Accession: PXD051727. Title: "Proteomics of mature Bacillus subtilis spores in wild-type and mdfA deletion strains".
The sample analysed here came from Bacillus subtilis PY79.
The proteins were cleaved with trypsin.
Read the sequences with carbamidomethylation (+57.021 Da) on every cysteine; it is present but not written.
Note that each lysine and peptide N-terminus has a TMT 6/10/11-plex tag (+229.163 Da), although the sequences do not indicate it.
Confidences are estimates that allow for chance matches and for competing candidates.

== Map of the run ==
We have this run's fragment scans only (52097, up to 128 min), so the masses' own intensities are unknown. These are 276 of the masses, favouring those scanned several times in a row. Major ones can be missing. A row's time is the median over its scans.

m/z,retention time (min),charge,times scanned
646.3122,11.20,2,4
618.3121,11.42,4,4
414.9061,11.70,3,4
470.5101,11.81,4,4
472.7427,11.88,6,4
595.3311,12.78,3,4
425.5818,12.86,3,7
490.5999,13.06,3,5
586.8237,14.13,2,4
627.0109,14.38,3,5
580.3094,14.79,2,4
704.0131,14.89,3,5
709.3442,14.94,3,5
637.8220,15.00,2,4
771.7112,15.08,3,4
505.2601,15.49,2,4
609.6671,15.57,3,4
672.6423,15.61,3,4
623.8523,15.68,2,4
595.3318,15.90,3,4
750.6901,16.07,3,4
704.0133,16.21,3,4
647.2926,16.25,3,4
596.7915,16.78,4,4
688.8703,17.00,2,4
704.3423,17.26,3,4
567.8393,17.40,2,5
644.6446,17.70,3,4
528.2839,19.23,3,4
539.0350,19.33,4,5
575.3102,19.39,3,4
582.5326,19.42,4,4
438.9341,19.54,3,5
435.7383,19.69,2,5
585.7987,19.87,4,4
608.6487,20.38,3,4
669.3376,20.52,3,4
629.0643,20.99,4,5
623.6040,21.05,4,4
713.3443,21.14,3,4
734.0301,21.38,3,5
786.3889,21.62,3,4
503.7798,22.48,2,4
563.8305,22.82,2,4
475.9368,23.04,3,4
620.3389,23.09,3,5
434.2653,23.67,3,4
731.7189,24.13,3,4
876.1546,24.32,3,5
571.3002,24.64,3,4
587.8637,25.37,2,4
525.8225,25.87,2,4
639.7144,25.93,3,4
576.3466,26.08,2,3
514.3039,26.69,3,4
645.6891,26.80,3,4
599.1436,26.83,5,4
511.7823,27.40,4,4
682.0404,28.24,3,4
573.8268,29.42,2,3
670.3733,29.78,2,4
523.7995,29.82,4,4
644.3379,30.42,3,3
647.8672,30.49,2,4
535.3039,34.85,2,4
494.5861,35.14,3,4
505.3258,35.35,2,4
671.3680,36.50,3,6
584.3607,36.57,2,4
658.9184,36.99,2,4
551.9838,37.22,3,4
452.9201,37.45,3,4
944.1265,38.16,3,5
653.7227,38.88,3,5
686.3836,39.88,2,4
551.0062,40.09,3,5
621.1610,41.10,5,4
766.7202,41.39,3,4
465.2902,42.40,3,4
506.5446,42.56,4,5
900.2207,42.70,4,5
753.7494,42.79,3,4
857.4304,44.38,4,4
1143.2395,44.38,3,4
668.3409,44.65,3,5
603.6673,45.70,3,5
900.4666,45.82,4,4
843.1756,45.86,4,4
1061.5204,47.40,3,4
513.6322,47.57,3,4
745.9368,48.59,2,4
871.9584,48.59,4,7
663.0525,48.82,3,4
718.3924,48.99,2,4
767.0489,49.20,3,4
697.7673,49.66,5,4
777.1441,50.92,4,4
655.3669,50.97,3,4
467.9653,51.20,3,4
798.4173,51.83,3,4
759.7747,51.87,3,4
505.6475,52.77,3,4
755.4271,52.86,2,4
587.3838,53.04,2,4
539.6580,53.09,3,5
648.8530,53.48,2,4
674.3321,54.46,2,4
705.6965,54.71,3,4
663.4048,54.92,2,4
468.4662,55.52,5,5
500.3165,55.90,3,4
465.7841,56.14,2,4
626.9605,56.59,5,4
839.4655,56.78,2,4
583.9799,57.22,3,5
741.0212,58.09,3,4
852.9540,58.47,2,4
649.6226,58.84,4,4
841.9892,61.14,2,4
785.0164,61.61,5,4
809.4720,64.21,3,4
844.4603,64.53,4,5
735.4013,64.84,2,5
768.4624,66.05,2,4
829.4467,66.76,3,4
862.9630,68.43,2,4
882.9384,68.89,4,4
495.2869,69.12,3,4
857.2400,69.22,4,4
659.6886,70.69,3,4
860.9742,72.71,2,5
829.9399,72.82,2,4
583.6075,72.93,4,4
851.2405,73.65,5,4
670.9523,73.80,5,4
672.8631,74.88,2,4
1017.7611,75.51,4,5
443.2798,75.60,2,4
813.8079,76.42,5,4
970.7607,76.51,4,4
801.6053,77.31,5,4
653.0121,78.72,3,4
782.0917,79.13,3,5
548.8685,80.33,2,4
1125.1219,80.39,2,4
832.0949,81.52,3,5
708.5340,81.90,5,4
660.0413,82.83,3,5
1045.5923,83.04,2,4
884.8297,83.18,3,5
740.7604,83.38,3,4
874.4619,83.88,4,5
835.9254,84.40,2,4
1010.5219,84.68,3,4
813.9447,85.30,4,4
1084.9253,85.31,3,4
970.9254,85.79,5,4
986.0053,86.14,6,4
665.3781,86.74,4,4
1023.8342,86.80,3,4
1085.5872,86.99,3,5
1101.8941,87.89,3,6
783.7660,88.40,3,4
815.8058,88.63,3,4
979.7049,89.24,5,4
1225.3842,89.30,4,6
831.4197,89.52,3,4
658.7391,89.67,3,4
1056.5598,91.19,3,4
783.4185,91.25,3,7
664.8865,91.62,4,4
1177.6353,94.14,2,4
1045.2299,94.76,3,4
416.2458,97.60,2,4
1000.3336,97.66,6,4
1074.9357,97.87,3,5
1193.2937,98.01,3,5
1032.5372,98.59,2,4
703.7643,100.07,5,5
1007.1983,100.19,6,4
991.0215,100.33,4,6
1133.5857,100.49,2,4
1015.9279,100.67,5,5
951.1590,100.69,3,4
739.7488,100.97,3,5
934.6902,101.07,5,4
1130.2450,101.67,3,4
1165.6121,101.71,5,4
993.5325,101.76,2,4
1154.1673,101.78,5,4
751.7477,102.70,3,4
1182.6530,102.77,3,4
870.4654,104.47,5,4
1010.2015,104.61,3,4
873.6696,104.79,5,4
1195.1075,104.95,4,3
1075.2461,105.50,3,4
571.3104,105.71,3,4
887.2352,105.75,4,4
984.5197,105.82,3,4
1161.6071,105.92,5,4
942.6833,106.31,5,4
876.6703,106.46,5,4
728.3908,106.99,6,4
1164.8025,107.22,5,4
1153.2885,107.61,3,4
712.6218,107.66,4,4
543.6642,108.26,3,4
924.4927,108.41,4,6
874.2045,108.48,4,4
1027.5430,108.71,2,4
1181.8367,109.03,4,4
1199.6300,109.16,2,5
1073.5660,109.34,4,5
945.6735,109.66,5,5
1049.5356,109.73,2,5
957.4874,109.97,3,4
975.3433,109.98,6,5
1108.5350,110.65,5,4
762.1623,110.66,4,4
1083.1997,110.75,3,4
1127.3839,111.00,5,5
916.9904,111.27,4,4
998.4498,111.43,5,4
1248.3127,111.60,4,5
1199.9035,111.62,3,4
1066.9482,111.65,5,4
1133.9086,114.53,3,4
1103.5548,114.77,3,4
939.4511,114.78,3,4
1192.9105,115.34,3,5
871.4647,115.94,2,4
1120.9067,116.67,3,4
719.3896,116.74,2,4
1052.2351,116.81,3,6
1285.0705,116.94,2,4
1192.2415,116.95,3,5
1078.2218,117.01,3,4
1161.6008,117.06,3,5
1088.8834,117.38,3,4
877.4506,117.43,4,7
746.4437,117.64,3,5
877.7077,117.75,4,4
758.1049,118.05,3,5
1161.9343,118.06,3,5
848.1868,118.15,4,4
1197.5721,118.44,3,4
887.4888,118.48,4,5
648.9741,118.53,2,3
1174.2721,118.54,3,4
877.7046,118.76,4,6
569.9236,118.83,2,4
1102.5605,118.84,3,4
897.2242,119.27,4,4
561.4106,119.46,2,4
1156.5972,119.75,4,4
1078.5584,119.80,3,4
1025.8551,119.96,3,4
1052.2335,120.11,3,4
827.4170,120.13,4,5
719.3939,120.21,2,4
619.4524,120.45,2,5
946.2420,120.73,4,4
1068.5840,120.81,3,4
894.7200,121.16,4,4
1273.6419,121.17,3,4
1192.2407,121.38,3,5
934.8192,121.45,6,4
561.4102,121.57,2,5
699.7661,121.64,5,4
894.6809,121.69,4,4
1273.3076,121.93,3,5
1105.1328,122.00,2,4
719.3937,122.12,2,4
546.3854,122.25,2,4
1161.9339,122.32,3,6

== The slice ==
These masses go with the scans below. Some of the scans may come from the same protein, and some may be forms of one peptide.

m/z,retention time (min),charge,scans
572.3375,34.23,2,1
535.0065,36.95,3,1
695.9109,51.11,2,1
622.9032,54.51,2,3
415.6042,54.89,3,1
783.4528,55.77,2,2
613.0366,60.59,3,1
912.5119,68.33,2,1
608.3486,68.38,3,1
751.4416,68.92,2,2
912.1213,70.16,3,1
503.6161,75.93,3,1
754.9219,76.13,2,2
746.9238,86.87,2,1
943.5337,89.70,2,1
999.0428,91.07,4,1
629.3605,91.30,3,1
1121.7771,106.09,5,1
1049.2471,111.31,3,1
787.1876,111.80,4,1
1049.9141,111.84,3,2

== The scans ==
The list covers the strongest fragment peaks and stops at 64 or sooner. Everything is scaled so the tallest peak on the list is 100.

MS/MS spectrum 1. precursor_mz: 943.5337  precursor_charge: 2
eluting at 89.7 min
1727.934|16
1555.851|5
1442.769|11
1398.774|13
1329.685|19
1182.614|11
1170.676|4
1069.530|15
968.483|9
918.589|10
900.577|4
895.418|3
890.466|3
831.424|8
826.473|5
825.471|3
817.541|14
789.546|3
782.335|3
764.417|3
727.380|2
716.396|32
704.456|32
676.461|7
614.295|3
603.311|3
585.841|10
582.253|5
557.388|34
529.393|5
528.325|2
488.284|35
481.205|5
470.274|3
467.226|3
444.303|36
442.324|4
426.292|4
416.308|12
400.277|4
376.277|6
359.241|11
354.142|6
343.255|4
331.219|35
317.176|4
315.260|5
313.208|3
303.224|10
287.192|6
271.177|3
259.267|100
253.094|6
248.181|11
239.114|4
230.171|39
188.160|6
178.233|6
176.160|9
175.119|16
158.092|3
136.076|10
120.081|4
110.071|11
Proposed sequence: TIIFITHDLDEALR (secure, 99%)
Protein: Glycine betaine transport ATP-binding protein OpuAA (opuAA, P46920)
Fragment ions:
imm(H)	110.071
imm(F)	120.081
y1-NH3	158.092
y1	175.119
tag ion	230.171
int TH	239.114
int HD	253.094
y2-NH3	271.177
a1	303.224
b1	331.219
int THD	354.142
y3	359.241
a2	416.308
b2-H2O	426.292
b2	444.303
int ITHD	467.226
y4-H2O	470.274
int HDLD	481.205
y4	488.284
b7++	528.325
a3	529.393
b3	557.388
b8++	585.841
y5	603.311
a4	676.461
b4	704.456
y6	716.396
b11++	764.417
a5	789.546
b5	817.541
y7	831.424
b6-H2O	900.577
b6	918.589
y8	968.483
y9	1069.530
b8	1170.676
y10	1182.614
y11	1329.685
y12	1442.769
y13	1555.851

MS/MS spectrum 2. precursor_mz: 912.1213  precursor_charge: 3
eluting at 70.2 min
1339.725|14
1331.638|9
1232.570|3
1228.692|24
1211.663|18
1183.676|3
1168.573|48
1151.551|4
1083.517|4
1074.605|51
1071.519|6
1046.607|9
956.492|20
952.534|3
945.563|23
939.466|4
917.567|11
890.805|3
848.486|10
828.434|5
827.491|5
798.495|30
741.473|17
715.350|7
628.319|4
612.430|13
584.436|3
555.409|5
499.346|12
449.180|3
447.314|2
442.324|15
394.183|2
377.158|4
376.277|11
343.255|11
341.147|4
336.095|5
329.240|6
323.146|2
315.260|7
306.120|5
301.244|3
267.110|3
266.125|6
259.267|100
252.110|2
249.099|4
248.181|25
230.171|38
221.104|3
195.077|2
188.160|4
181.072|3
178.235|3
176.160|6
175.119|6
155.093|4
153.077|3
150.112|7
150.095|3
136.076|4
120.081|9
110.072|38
Proposed sequence: LVGLEGFEHQYPDQLSGGM[Oxidation]QQR (secure, 99%)
Protein: Glycine betaine transport ATP-binding protein OpuAA (opuAA, P46920)
Fragment ions:
imm(H)	110.072
imm(F)	120.081
imm(Y)	136.076
y1	175.119
tag ion	230.171
a1	315.260
int PDQ	341.147
b1	343.255
b2	442.324
b3	499.346
a4	584.436
b4	612.430
y6-CH4SO	628.319
y7-CH4SO	715.350
b5	741.473
b6	798.495
y8-CH4SO	828.434
a7	917.567
b7	945.563
y9-CH4SO	956.492
a8	1046.607
y10-CH4SO	1071.519
b8	1074.605
y11-CH4SO	1168.573
a9	1183.676
b9	1211.663
y11	1232.570
y12-CH4SO	1331.638
b10	1339.725

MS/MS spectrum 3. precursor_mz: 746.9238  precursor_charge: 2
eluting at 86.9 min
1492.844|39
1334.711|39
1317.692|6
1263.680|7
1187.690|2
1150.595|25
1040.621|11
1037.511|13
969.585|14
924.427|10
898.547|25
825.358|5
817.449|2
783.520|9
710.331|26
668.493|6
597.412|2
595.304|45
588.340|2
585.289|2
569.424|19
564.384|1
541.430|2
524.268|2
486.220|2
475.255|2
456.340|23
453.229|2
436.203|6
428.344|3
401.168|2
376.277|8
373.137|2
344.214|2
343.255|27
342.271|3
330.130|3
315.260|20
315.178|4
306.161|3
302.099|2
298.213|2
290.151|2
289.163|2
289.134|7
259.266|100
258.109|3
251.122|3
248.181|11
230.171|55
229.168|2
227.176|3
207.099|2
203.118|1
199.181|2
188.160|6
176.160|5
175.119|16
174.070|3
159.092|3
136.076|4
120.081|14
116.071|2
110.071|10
Proposed sequence: ILIVDDAAFMR (secure, 99%)
Protein: Chemotaxis protein CheY (cheY, P24072)
Fragment ions:
imm(F)	120.081
y1	175.119
int LI-CO	199.181
int LI	227.176
tag ion	230.171
int DAA	258.109
y2-NH3	289.134
int AAF	290.151
int DDA	302.099
y2	306.161
a1	315.260
int VDD	330.130
b1	343.255
int DDAA	373.137
int VDDA	401.168
a2	428.344
y3-NH3	436.203
y3	453.229
b2	456.340
y4	524.268
a3	541.430
b3	569.424
y5	595.304
b4	668.493
y6	710.331
b5	783.520
y7	825.358
b6	898.547
y8	924.427
b7	969.585
y9	1037.511
b8	1040.621
y10	1150.595
b9	1187.690
prec	1492.844

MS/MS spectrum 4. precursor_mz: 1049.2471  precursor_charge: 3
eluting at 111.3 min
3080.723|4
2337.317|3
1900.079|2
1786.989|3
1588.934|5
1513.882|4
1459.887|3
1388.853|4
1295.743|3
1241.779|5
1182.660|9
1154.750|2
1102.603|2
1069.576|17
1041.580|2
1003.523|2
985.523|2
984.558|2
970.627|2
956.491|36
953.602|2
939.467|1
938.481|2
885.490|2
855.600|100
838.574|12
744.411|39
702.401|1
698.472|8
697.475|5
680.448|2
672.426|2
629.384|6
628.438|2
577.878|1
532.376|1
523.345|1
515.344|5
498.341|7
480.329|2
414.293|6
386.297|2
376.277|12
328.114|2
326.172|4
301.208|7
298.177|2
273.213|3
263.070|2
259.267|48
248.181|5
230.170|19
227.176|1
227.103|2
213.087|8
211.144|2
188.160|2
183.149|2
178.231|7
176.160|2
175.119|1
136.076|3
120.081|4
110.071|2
Proposed sequence: ALTNDPDILLM[Oxidation]DEAFSALDPLIRK (secure, 99%)
Protein: Glycine betaine transport ATP-binding protein OpuAA (opuAA, P46920)
Fragment ions:
imm(F)	120.081
int PL-CO	183.149
int PL	211.144
int DP	213.087
int IL	227.176
tag ion	230.170
int M[Oxidation]D	263.070
a1	273.213
b1	301.208
int PDI	326.172
int DPD	328.114
y1	376.277
a2	386.297
b2	414.293
int PLIR	480.329
b3	515.344
y2	532.376
y8++	577.878
y3-NH3	628.438
b4	629.384
b5	744.411
y5-NH3	838.574
y5	855.600
b7-H2O	938.481
b7-NH3	939.467
y6-NH3	953.602
b7	956.491
y6	970.627
a8	1041.580
b8	1069.576
y8	1154.750
b9	1182.660
y9	1241.779
b10	1295.743
y10	1388.853
y11	1459.887
y12	1588.934
y14-CH4SO	1786.989
y15-CH4SO	1900.079

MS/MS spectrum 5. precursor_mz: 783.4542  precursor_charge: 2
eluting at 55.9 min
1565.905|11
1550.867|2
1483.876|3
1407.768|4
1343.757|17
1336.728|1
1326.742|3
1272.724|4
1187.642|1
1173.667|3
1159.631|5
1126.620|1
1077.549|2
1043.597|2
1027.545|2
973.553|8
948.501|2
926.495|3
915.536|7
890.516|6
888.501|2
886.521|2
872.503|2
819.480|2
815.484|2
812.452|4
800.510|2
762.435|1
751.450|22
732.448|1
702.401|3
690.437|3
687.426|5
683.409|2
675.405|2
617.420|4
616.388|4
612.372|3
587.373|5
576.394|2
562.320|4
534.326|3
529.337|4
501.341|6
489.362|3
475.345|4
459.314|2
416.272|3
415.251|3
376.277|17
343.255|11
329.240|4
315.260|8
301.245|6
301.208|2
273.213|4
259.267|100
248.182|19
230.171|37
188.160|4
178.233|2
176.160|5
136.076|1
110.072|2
Proposed sequence: VSLSAIDQM[Oxidation]K (probable, 90%)
Protein: Ribonuclease HIII (rnhC, P94541)
Fragment ions:
tag ion	230.171
a1	301.245
b1	329.240
y1	376.277
b2	416.272
y2-CH4SO	459.314
y3-CH4SO	587.373
b4	616.388
b5	687.426
y4-CH4SO	702.401
prec-CH4SO++	751.450
b6	800.510
y5-CH4SO	815.484
y6-CH4SO	886.521
b7	915.536
y7-CH4SO	973.553
b8	1043.597
y9-CH4SO	1173.667
prec	1565.905
Apparently also in the isolation window: ANFISADQIK, 2+, precursor 782.96. Ions: b2 415.251, y2 489.362, b3 562.320, y3 617.420, b4 675.405, y4 732.448, b5 762.435, y6 890.516, b7 948.501

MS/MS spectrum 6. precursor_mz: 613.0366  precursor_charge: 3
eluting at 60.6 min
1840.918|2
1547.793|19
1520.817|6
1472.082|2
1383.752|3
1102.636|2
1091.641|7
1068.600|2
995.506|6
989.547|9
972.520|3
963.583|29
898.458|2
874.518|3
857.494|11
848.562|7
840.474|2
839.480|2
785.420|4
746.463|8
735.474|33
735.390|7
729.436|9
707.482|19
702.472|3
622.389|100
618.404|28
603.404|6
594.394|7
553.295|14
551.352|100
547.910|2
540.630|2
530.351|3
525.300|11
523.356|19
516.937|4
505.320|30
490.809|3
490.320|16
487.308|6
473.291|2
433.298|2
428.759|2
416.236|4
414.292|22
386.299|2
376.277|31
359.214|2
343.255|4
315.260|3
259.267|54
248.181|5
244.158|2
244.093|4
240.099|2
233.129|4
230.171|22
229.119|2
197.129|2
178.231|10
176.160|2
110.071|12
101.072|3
Proposed sequence: LAHAILDQQLEK (secure, 99%)
Protein: Uncharacterized RNA pseudouridine synthase YhcT (yhcT, P54604)
Fragment ions:
imm(Q)	101.072
imm(H)	110.071
int LD	229.119
tag ion	230.171
int DQ	244.093
y2-H2O++	244.158
a1	315.260
b1	343.255
y1	376.277
a2	386.299
b2	414.292
y5-H2O++	428.759
b7-H2O++	473.291
y2-H2O	487.308
y2	505.320
a3	523.356
b3	551.352
a4	594.394
y3	618.404
b4	622.389
a5	707.482
y4-NH3	729.436
b5	735.474
y4	746.463
b6	848.562
y5-NH3	857.494
y5	874.518
b7	963.583
y6-NH3	972.520
y6	989.547
b8	1091.641
y7	1102.636

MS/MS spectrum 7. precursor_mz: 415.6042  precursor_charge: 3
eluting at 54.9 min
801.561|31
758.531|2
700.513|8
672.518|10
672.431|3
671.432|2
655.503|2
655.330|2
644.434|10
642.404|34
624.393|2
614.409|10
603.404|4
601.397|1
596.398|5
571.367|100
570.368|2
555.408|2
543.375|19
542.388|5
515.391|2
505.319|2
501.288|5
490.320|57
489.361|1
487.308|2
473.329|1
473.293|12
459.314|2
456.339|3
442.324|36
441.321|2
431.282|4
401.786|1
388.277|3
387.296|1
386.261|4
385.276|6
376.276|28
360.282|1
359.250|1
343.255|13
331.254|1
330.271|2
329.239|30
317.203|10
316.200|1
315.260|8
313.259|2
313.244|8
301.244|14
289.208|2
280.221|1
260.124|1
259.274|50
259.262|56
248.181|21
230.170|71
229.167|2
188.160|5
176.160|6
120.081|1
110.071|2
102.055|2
Proposed sequence: VLEAINK (secure, 98%)
Protein: Chemotaxis protein CheY (cheY, P24072)
Fragment ions:
imm(E)	102.055
tag ion	230.170
a1	301.244
b1	329.239
y1-NH3	359.250
y1	376.276
b2	442.324
y2-NH3	473.293
y2	490.320
a3	543.375
b3	571.367
y3	603.404
a4	614.409
b4-H2O	624.393
b4	642.404

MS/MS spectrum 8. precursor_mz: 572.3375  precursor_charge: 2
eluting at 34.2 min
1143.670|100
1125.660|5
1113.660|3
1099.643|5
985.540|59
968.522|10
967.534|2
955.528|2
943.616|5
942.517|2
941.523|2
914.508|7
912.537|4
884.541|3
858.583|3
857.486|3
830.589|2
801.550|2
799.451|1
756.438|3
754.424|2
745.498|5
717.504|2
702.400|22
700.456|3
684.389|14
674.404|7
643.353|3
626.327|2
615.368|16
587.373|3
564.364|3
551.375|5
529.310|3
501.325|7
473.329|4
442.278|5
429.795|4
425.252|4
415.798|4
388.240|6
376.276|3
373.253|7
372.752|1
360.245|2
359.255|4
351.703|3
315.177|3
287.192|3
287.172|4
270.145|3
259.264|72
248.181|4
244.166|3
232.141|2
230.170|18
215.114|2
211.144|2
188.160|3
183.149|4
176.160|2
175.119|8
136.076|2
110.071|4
Proposed sequence: GTINSPIGR (secure, 99%)
Protein: Uncharacterized RNA pseudouridine synthase YhcT (yhcT, P54604)
Fragment ions:
y1	175.119
y2-NH3	215.114
tag ion	230.170
y2	232.141
b1	287.192
a2	360.245
b2	388.240
y4-NH3	425.252
y4	442.278
a3	473.329
b3	501.325
y5	529.310
a4	587.373
b4	615.368
y6-NH3	626.327
y6	643.353
a5	674.404
b5-H2O	684.389
b5	702.400
y7	756.438
b6	799.451
y8	857.486
a7	884.541
b7	912.537
prec	1143.670

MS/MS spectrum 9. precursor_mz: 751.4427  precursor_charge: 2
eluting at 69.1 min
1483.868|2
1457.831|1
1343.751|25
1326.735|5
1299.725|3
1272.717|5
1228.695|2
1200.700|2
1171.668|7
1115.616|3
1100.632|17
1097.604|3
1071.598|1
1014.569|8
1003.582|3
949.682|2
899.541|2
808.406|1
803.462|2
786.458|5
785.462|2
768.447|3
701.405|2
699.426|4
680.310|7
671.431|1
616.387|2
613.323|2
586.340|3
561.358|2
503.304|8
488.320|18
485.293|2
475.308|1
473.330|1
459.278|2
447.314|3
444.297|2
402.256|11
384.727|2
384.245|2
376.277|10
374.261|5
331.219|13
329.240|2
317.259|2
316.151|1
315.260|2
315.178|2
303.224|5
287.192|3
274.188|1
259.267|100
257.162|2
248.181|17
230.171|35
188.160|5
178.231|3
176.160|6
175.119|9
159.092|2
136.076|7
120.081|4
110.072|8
Proposed sequence: TAPSLSLDTIVR (secure, 99%)
Protein: Pyrrolidone-carboxylate peptidase (pcp, P28618)
Fragment ions:
y1	175.119
tag ion	230.171
y2-NH3	257.162
y2	274.188
a1	303.224
int SLD	316.151
b1	331.219
a2	374.261
b2-H2O	384.245
b2	402.256
y4	488.320
b4	586.340
int PSLSLD	613.323
a5	671.431
b5	699.426
b6-H2O	768.447
b6	786.458
y7	803.462
b7	899.541
y9	1003.582
b8	1014.569
b9-H2O	1097.604
y10	1100.632
b9	1115.616
y11	1171.668
a10	1200.700
b10	1228.695

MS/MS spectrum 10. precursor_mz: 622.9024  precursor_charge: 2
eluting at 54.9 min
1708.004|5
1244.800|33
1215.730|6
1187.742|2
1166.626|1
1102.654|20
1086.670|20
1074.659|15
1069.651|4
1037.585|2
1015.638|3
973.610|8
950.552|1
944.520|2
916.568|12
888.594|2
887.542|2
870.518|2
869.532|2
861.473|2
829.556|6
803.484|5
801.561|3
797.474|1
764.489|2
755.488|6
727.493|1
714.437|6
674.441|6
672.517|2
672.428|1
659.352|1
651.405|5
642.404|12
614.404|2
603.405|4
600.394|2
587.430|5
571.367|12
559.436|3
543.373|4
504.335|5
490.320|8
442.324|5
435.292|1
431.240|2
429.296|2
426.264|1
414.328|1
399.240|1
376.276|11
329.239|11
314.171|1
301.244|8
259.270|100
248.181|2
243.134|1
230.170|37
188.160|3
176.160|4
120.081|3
The same neutral mass as scan 7, in a different charge state and at about the same time. Recurring here: that scan's b1, b2, b3, b4, y1, y2 and y3.
Proposed sequence: VLEAINK (secure, 99%)
Protein: Chemotaxis protein CheY (cheY, P24072)
Fragment ions:
tag ion	230.170
a1	301.244
int LEA	314.171
b1	329.239
y1	376.276
a2	414.328
b2	442.324
y2	490.320
a3	543.373
b3	571.367
y3	603.405
b4	642.404
y4	674.441
a5	727.493
b5	755.488
y5	803.484
b6	869.532
y6	916.568
prec	1244.800
Apparently also in the isolation window: KIESGELFQK, 3+, precursor 622.71. Ions: y2 504.335, y3 651.405, y4 764.489, b3 829.556, y6 950.552, b5 973.610, y7 1037.585, b6 1102.654, y8 1166.626, b7 1215.730

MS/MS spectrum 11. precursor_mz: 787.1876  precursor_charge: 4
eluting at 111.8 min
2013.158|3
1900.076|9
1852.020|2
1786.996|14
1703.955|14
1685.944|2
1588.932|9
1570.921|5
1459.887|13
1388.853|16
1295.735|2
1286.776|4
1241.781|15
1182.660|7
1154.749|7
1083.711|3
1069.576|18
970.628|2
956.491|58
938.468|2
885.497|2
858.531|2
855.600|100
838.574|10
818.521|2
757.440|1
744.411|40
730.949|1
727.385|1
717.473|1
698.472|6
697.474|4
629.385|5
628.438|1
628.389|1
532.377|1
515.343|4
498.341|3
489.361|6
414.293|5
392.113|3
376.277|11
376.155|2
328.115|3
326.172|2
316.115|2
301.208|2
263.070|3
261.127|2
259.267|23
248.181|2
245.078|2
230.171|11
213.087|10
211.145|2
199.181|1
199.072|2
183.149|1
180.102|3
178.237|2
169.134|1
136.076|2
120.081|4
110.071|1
The same neutral mass as scan 4, at another charge and at about the same time. Shared peaks include scan 4's y2, y5, y6, y8, y9, y10, y11 and y12.
Proposed sequence: ALTNDPDILLM[Oxidation]DEAFSALDPLIRK (secure, 99%)
Protein: Glycine betaine transport ATP-binding protein OpuAA (opuAA, P46920)
Fragment ions:
imm(F)	120.081
int PL-CO	183.149
int PL	211.145
int DP	213.087
tag ion	230.171
int DE	245.078
int LM[Oxidation]	261.127
int M[Oxidation]D	263.070
b1	301.208
int DEA	316.115
int PDI	326.172
int DPD	328.115
int LM[Oxidation]D	376.155
y1	376.277
int M[Oxidation]DE	392.113
b2	414.293
b3	515.343
y2	532.377
y3-NH3	628.438
b4	629.385
b5-NH3	727.385
b5	744.411
y5-NH3	838.574
y5	855.600
b7	956.491
y6	970.628
b8	1069.576
y7	1083.711
y8	1154.749
b9	1182.660
y9	1241.781
b10	1295.735
y10	1388.853
y11	1459.887
y12-H2O	1570.921
y12	1588.932
y13-H2O	1685.944
y13	1703.955
y14-CH4SO	1786.996
y15-CH4SO	1900.076
y16-CH4SO	2013.158

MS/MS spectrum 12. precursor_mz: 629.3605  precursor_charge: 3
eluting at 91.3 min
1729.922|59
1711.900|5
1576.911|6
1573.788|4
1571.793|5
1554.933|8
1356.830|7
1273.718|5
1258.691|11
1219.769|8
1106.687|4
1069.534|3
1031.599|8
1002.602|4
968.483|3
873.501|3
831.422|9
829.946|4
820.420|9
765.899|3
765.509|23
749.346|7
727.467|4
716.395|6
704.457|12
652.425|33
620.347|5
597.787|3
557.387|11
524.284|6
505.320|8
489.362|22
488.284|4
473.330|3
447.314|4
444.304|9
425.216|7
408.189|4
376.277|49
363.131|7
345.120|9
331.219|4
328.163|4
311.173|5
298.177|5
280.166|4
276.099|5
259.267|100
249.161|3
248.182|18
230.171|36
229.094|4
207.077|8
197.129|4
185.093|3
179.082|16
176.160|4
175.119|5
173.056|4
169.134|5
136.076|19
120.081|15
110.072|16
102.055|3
The same neutral mass as scan 1, in a different charge state, but 2 min later. Recurring here: scan 1's b3, b4, y1, y4, y6, y7, y8 and y9.
Proposed sequence: TIIFITHDLDEALR (probable, 90%)
Protein: Glycine betaine transport ATP-binding protein OpuAA (opuAA, P46920)
Fragment ions:
imm(E)	102.055
imm(H)	110.072
imm(F)	120.081
y1	175.119
tag ion	230.171
b1	331.219
b2	444.304
y4	488.284
b3	557.387
b4	704.457
y6	716.395
y7	831.422
y8	968.483
y9	1069.534

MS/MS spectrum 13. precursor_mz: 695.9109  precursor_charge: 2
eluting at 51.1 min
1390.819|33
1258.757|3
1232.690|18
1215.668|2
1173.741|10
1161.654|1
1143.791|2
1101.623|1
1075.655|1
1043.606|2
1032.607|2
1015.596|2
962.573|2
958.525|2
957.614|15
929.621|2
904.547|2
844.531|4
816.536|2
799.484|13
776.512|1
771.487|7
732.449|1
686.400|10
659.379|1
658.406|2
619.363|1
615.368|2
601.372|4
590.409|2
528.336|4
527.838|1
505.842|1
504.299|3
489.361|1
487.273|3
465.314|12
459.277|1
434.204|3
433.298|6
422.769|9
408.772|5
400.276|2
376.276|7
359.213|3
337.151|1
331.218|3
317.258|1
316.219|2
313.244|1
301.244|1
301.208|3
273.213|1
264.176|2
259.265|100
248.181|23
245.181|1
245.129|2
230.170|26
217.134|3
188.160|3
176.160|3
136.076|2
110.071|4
Proposed sequence: AVQMLAN[Deamidated]GK (probable, 85%)
Protein: Glycine betaine transport ATP-binding protein OpuAA (opuAA, P46920)
Fragment ions:
tag ion	230.170
a1	273.213
b1	301.208
y1	376.276
b2	400.276
y2	433.298
b3	528.336
y4	619.363
b4	659.379
y5	732.449
b7	958.525
prec	1390.819

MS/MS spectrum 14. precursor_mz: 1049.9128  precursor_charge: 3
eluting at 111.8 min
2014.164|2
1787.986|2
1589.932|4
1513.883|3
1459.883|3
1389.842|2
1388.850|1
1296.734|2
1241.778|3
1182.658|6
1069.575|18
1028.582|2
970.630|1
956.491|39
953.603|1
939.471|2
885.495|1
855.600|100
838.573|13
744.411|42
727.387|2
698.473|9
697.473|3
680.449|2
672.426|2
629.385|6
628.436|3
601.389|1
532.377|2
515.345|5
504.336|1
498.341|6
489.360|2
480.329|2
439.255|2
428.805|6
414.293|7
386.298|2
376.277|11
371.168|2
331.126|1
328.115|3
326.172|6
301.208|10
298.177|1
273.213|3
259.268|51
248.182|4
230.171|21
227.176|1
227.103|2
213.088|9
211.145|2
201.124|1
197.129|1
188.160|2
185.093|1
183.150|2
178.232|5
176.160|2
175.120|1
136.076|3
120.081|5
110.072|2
Proposed sequence: ALTNDPDILLM[Oxidation]DEAFSALDPLIRK isolated at M+2 (secure, 99%)
Protein: Glycine betaine transport ATP-binding protein OpuAA (opuAA, P46920)
Fragment ions:
imm(F)	120.081
int PL-CO	183.150
int DP-CO	185.093
int PL	211.145
int DP	213.088
int IL	227.176
tag ion	230.171
a1	273.213
b1	301.208
int PDI	326.172
int DPD	328.115
int TND	331.126
y1	376.277
a2	386.298
b2	414.293
int PDIL	439.255
int PLIR	480.329
b3	515.345
y2	532.377
a4	601.389
y3-NH3	628.436
b4	629.385
b5-NH3	727.387
b5	744.411
y5-NH3	838.573
y5	855.600
b7-NH3	939.471
y6-NH3	953.603
b7	956.491
y6	970.630
b8	1069.575
b9	1182.658
y9	1241.778
y10	1388.850
y10 isotope	1389.842
y11	1459.883

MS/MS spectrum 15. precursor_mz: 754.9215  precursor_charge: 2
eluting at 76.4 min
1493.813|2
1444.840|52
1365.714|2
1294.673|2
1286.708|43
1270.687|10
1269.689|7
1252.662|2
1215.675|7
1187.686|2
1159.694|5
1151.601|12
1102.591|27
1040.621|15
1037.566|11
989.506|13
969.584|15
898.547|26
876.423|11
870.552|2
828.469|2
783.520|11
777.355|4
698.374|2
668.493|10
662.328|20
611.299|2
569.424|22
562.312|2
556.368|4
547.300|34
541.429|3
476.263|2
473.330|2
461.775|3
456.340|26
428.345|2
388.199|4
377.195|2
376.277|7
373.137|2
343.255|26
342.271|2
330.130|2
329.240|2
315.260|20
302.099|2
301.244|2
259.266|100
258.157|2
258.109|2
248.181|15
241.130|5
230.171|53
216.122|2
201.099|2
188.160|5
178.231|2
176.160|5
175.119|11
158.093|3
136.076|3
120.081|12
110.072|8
Relative to scan 3, this peptide measures about 16.00 Da heavier. The peaks in common include that scan's b3, b4, b5, b6, b7, b8, b9 and y1. Moved by the same mass: that scan's y5 to 611.299.
Proposed sequence: ILIVDDAAFM[Oxidation]R (secure, 99%)
Protein: Chemotaxis protein CheY (cheY, P24072)
Fragment ions:
imm(F)	120.081
y1-NH3	158.093
y1	175.119
tag ion	230.171
int DAA	258.109
y2-CH4SO	258.157
int DDA	302.099
a1	315.260
int VDD	330.130
b1	343.255
int DDAA	373.137
a2	428.345
b2	456.340
y4-CH4SO	476.263
a3	541.429
y5-CH4SO	547.300
b3	569.424
y5	611.299
y6-CH4SO	662.328
b4	668.493
y7-CH4SO	777.355
b5	783.520
a6	870.552
y8-CH4SO	876.423
b6	898.547
b7	969.584
y9-CH4SO	989.506
b8	1040.621
y10-CH4SO	1102.591
a9	1159.694
b9	1187.686

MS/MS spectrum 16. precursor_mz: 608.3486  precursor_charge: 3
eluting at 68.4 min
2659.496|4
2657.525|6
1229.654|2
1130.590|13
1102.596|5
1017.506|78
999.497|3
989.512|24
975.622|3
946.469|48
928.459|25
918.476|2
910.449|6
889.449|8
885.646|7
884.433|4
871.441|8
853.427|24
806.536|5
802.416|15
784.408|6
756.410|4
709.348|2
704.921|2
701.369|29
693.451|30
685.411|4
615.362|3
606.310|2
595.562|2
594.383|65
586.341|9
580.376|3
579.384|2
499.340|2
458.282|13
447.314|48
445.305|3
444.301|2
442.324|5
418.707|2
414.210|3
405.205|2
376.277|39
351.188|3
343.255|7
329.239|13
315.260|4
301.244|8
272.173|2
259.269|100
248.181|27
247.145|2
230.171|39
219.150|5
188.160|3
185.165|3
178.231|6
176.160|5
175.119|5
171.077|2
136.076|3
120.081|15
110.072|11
Proposed sequence: LDQDTSGAIVFAK (secure, 99%)
Protein: Uncharacterized RNA pseudouridine synthase YhcT (yhcT, P54604)
Fragment ions:
imm(F)	120.081
int VF-CO	219.150
tag ion	230.171
int VF	247.145
a1	315.260
b1	343.255
y1	376.277
y2	447.314
b2	458.282
b3	586.341
y3	594.383
y4	693.451
b4	701.369
b5-H2O	784.408
b5	802.416
y5	806.536
b6-H2O	871.441
b6	889.449
a7	918.476
b7-H2O	928.459
b7	946.469
a8	989.512
b8-H2O	999.497
b8	1017.506
a9	1102.596
b9	1130.590
b10	1229.654

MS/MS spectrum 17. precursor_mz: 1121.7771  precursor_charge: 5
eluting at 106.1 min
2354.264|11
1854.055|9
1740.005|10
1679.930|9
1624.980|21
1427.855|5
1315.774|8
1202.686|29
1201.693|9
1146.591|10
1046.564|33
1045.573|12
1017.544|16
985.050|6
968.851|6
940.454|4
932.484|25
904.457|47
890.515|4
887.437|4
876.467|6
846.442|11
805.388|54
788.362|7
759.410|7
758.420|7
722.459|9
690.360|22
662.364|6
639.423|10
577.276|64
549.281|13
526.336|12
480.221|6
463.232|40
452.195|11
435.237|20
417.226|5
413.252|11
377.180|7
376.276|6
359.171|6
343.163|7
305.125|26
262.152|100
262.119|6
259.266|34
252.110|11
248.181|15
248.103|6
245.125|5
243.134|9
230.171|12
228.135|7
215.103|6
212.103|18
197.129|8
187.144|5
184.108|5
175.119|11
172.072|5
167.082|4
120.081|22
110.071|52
Proposed sequence: no confident match

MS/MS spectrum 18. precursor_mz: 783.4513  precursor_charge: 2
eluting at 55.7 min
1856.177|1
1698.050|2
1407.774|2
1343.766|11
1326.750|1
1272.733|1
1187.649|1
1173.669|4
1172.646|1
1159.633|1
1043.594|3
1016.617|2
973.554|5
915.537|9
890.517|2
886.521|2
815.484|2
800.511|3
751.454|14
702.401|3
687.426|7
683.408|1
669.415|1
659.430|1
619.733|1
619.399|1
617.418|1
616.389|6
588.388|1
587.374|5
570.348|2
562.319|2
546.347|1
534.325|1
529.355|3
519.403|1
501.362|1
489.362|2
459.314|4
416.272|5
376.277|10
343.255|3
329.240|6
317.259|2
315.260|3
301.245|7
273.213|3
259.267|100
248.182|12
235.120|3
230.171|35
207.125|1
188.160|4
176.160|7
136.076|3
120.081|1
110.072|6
Same precursor as scan 5 and at about the same time. Shared peaks include scan 5's b1, b2, b4, b5, b6, b7, b8 and y1.
Proposed sequence: VSLSAIDQM[Oxidation]K (secure, 99%)
Protein: Ribonuclease HIII (rnhC, P94541)
Fragment ions:
tag ion	230.171
a1	301.245
b1	329.240
y1	376.277
b2	416.272
y2-CH4SO	459.314
a3	501.362
b3	529.355
y3-CH4SO	587.374
b4	616.389
a5	659.430
b5-H2O	669.415
b5	687.426
y4-CH4SO	702.401
prec-CH4SO++	751.454
b6	800.511
y5-CH4SO	815.484
y6-CH4SO	886.521
b7	915.537
y7-CH4SO	973.554
b8	1043.594
y9-CH4SO	1173.669

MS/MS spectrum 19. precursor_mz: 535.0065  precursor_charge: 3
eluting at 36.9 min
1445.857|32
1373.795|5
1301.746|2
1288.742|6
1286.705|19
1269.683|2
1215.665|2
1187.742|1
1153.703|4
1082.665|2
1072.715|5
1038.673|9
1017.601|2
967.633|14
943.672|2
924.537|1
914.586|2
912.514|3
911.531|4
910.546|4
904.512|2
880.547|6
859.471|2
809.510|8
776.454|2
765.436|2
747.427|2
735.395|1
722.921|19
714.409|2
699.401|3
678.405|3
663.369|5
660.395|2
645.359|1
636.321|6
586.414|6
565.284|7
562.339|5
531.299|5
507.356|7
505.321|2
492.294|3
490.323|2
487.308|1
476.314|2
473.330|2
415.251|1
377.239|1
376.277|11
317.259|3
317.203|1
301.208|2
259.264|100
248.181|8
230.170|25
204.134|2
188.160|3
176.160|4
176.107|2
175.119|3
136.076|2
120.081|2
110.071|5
Proposed sequence: SVDEKPIK (probable, 90%)
Protein: Glycine betaine transport ATP-binding protein OpuAA (opuAA, P46920)
Fragment ions:
tag ion	230.170
b1	317.203
y1	376.277
b3	531.299
y3	586.414
y4	943.672
b5	1017.601
y5	1072.715
y6	1187.742

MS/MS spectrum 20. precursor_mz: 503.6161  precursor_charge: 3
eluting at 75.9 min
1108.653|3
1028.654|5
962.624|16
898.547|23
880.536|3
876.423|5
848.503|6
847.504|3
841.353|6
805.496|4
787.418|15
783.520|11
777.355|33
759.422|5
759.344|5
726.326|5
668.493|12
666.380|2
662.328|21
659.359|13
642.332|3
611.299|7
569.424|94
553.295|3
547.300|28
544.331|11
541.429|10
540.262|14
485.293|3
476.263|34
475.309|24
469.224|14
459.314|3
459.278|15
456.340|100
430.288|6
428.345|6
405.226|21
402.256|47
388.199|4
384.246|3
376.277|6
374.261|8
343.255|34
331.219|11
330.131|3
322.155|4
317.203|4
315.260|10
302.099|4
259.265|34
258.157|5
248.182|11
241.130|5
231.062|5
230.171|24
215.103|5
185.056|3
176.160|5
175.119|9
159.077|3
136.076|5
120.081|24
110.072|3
Same neutral mass as scan 15, at another charge and at about the same time. Recurring here: that scan's b1, b2, b3, b4, b5, b6, y1 and y5.
Proposed sequence: ILIVDDAAFM[Oxidation]R (secure, 99%)
Protein: Chemotaxis protein CheY (cheY, P24072)
Fragment ions:
imm(F)	120.081
y1	175.119
int VD	215.103
tag ion	230.171
int DD	231.062
y2-CH4SO	258.157
int DDA	302.099
a1	315.260
y2	322.155
int VDD	330.131
b1	343.255
y3-CH4SO	405.226
a2	428.345
b2	456.340
y3	469.224
y4-CH4SO	476.263
y4	540.262
a3	541.429
y5-CH4SO	547.300
b3	569.424
y5	611.299
y6-CH4SO	662.328
b4	668.493
y6	726.326
y7-CH4SO	777.355
b5	783.520
y7	841.353
y8-CH4SO	876.423
b6-H2O	880.536
b6	898.547

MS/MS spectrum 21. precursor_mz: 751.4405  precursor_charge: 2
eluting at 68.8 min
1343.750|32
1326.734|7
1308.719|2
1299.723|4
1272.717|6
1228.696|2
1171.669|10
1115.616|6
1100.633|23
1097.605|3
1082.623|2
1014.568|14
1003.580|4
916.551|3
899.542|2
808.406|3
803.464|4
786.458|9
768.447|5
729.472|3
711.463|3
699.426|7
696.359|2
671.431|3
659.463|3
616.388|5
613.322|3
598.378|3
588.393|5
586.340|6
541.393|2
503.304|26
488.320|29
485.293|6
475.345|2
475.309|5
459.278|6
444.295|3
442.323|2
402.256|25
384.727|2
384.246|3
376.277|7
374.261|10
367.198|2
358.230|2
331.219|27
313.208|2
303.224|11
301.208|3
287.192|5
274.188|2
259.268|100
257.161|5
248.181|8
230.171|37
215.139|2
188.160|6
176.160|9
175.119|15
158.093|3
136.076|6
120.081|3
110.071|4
The same precursor as scan 9 and at about the same time. The peaks in common include scan 9's b10, y1, y2, y4, y7, y9, y10 and y11.
Proposed sequence: TAPSLSLDTIVR (secure, 99%)
Protein: Pyrrolidone-carboxylate peptidase (pcp, P28618)
Fragment ions:
y1-NH3	158.093
y1	175.119
int TI	215.139
tag ion	230.171
y2-NH3	257.161
y2	274.188
a1	303.224
b1	331.219
a2	374.261
b2-H2O	384.246
b2	402.256
y4	488.320
b4	586.340
int PSLSLD	613.322
a5	671.431
b5	699.426
b6-H2O	768.447
b6	786.458
y7	803.464
b7	899.542
y8	916.551
y9	1003.580
b8	1014.568
y10-H2O	1082.623
b9-H2O	1097.605
y10	1100.633
b9	1115.616
y11	1171.669
b10	1228.696

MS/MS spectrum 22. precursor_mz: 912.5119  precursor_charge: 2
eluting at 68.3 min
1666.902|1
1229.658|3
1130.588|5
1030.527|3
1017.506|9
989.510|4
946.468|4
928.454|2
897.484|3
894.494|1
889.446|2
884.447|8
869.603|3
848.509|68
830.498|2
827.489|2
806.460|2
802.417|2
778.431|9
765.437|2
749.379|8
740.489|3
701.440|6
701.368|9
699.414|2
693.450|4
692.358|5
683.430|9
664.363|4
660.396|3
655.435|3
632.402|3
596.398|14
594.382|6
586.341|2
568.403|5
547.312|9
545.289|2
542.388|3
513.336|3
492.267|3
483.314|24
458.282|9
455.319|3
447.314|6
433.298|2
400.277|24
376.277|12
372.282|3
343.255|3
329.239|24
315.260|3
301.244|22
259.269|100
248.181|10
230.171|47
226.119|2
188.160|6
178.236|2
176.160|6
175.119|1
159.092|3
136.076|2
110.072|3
Proposed sequence: LDQDTSGAIVFAK isolated at M+1 (probable, 90%)
Protein: Uncharacterized RNA pseudouridine synthase YhcT (yhcT, P54604)
Fragment ions:
tag ion	230.171
a1	315.260
b1	343.255
y1	376.277
y2	447.314
b2	458.282
b3	586.341
y3	594.382
y4	693.450
b4	701.368
b5	802.417
b6	889.446
b7-H2O	928.454
b7	946.468
a8	989.510
b8	1017.506
b9	1130.588
b10	1229.658

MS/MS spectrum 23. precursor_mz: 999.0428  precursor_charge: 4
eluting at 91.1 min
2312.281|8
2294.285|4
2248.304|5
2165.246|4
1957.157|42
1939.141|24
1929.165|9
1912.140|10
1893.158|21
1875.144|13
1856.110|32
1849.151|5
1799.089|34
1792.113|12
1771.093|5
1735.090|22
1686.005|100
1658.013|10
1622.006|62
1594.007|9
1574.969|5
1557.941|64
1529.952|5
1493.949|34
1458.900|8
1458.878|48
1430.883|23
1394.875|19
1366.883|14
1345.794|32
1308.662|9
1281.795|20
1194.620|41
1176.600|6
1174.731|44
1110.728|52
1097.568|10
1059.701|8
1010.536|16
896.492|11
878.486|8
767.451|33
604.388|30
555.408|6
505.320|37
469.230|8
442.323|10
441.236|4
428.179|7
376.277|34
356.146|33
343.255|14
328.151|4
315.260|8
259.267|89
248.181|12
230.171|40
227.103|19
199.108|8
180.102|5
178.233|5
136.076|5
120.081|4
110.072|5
Proposed sequence: IVLM[Oxidation]KDGNIVQIGTPEEILM[Oxidation]NPSNEYVEK (secure, 99%)
Protein: Glycine betaine transport ATP-binding protein OpuAA (opuAA, P46920)
Fragment ions:
imm(Y)	136.076
int TP	199.108
int PE	227.103
tag ion	230.171
a1	315.260
int TPE	328.151
b1	343.255
int PEE	356.146
y1	376.277
int PSNE	428.179
b2	442.323
int PEEI	469.230
y2	505.320
b3	555.408
y3	604.388
y4	767.451
y5-H2O	878.486
y5	896.492
y6	1010.536
b5	1059.701
y7	1097.568
b6-CH4SO	1110.728
b6	1174.731
y8-H2O	1176.600
y8	1194.620
b8-CH4SO	1281.795
y9	1308.662
b8	1345.794
b9-CH4SO	1394.875
a9	1430.883
b9	1458.878
b10-CH4SO	1493.949
a10	1529.952
b10	1557.941
b11-CH4SO	1622.006
a11	1658.013
b11	1686.005
b12-CH4SO	1735.090
a12	1771.093
b13-CH4SO	1792.113
b12	1799.089
b13	1856.110
b14-CH4SO	1893.158
a14	1929.165
b14-H2O	1939.141
b14	1957.157
b16-H2O	2165.246
b17-CH4SO	2248.304
b17-H2O	2294.285
b17	2312.281

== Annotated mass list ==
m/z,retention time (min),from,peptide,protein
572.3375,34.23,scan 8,GTINSPIGR,yhcT
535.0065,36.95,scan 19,SVDEKPIK,opuAA
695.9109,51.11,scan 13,AVQMLAN[Deamidated]GK,opuAA
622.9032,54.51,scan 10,VLEAINK,cheY
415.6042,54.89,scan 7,VLEAINK,cheY
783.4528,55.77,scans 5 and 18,VSLSAIDQM[Oxidation]K,rnhC
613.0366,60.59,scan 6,LAHAILDQQLEK,yhcT
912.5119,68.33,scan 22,LDQDTSGAIVFAK isolated at M+1,yhcT
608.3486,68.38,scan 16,LDQDTSGAIVFAK,yhcT
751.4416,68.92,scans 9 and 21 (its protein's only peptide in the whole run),TAPSLSLDTIVR,pcp (rests on one peptide)
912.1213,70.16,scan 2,LVGLEGFEHQYPDQLSGGM[Oxidation]QQR,opuAA
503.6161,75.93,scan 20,ILIVDDAAFM[Oxidation]R,cheY
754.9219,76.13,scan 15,ILIVDDAAFM[Oxidation]R,cheY
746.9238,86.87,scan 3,ILIVDDAAFMR,cheY
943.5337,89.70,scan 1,TIIFITHDLDEALR,opuAA
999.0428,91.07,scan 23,IVLM[Oxidation]KDGNIVQIGTPEEILM[Oxidation]NPSNEYVEK,opuAA
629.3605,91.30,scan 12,TIIFITHDLDEALR,opuAA
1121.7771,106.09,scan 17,no label,-
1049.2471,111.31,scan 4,ALTNDPDILLM[Oxidation]DEAFSALDPLIRK,opuAA
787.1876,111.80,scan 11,ALTNDPDILLM[Oxidation]DEAFSALDPLIRK,opuAA
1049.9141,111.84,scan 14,ALTNDPDILLM[Oxidation]DEAFSALDPLIRK isolated at M+2,opuAA

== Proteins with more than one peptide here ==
- Scans 1, 2, 4, 11, 12, 13, 14, 19 and 23: 6 peptides of Glycine betaine transport ATP-binding protein OpuAA (opuAA, P46920). These scans cover residues 2-9, 26-34, 156-177, 183-206, 222-235 and 240-268 of its 418 residues.
- Scans 3, 7, 10, 15 and 20: 2 peptides of Chemotaxis protein CheY (cheY, P24072). These scans cover residues 5-15 and 111-117 of its 120 residues.
- Scans 6, 8, 16 and 22: 3 peptides of Uncharacterized RNA pseudouridine synthase YhcT (yhcT, P54604). These scans cover residues 137-149, 152-163 and 183-191 of its 302 residues.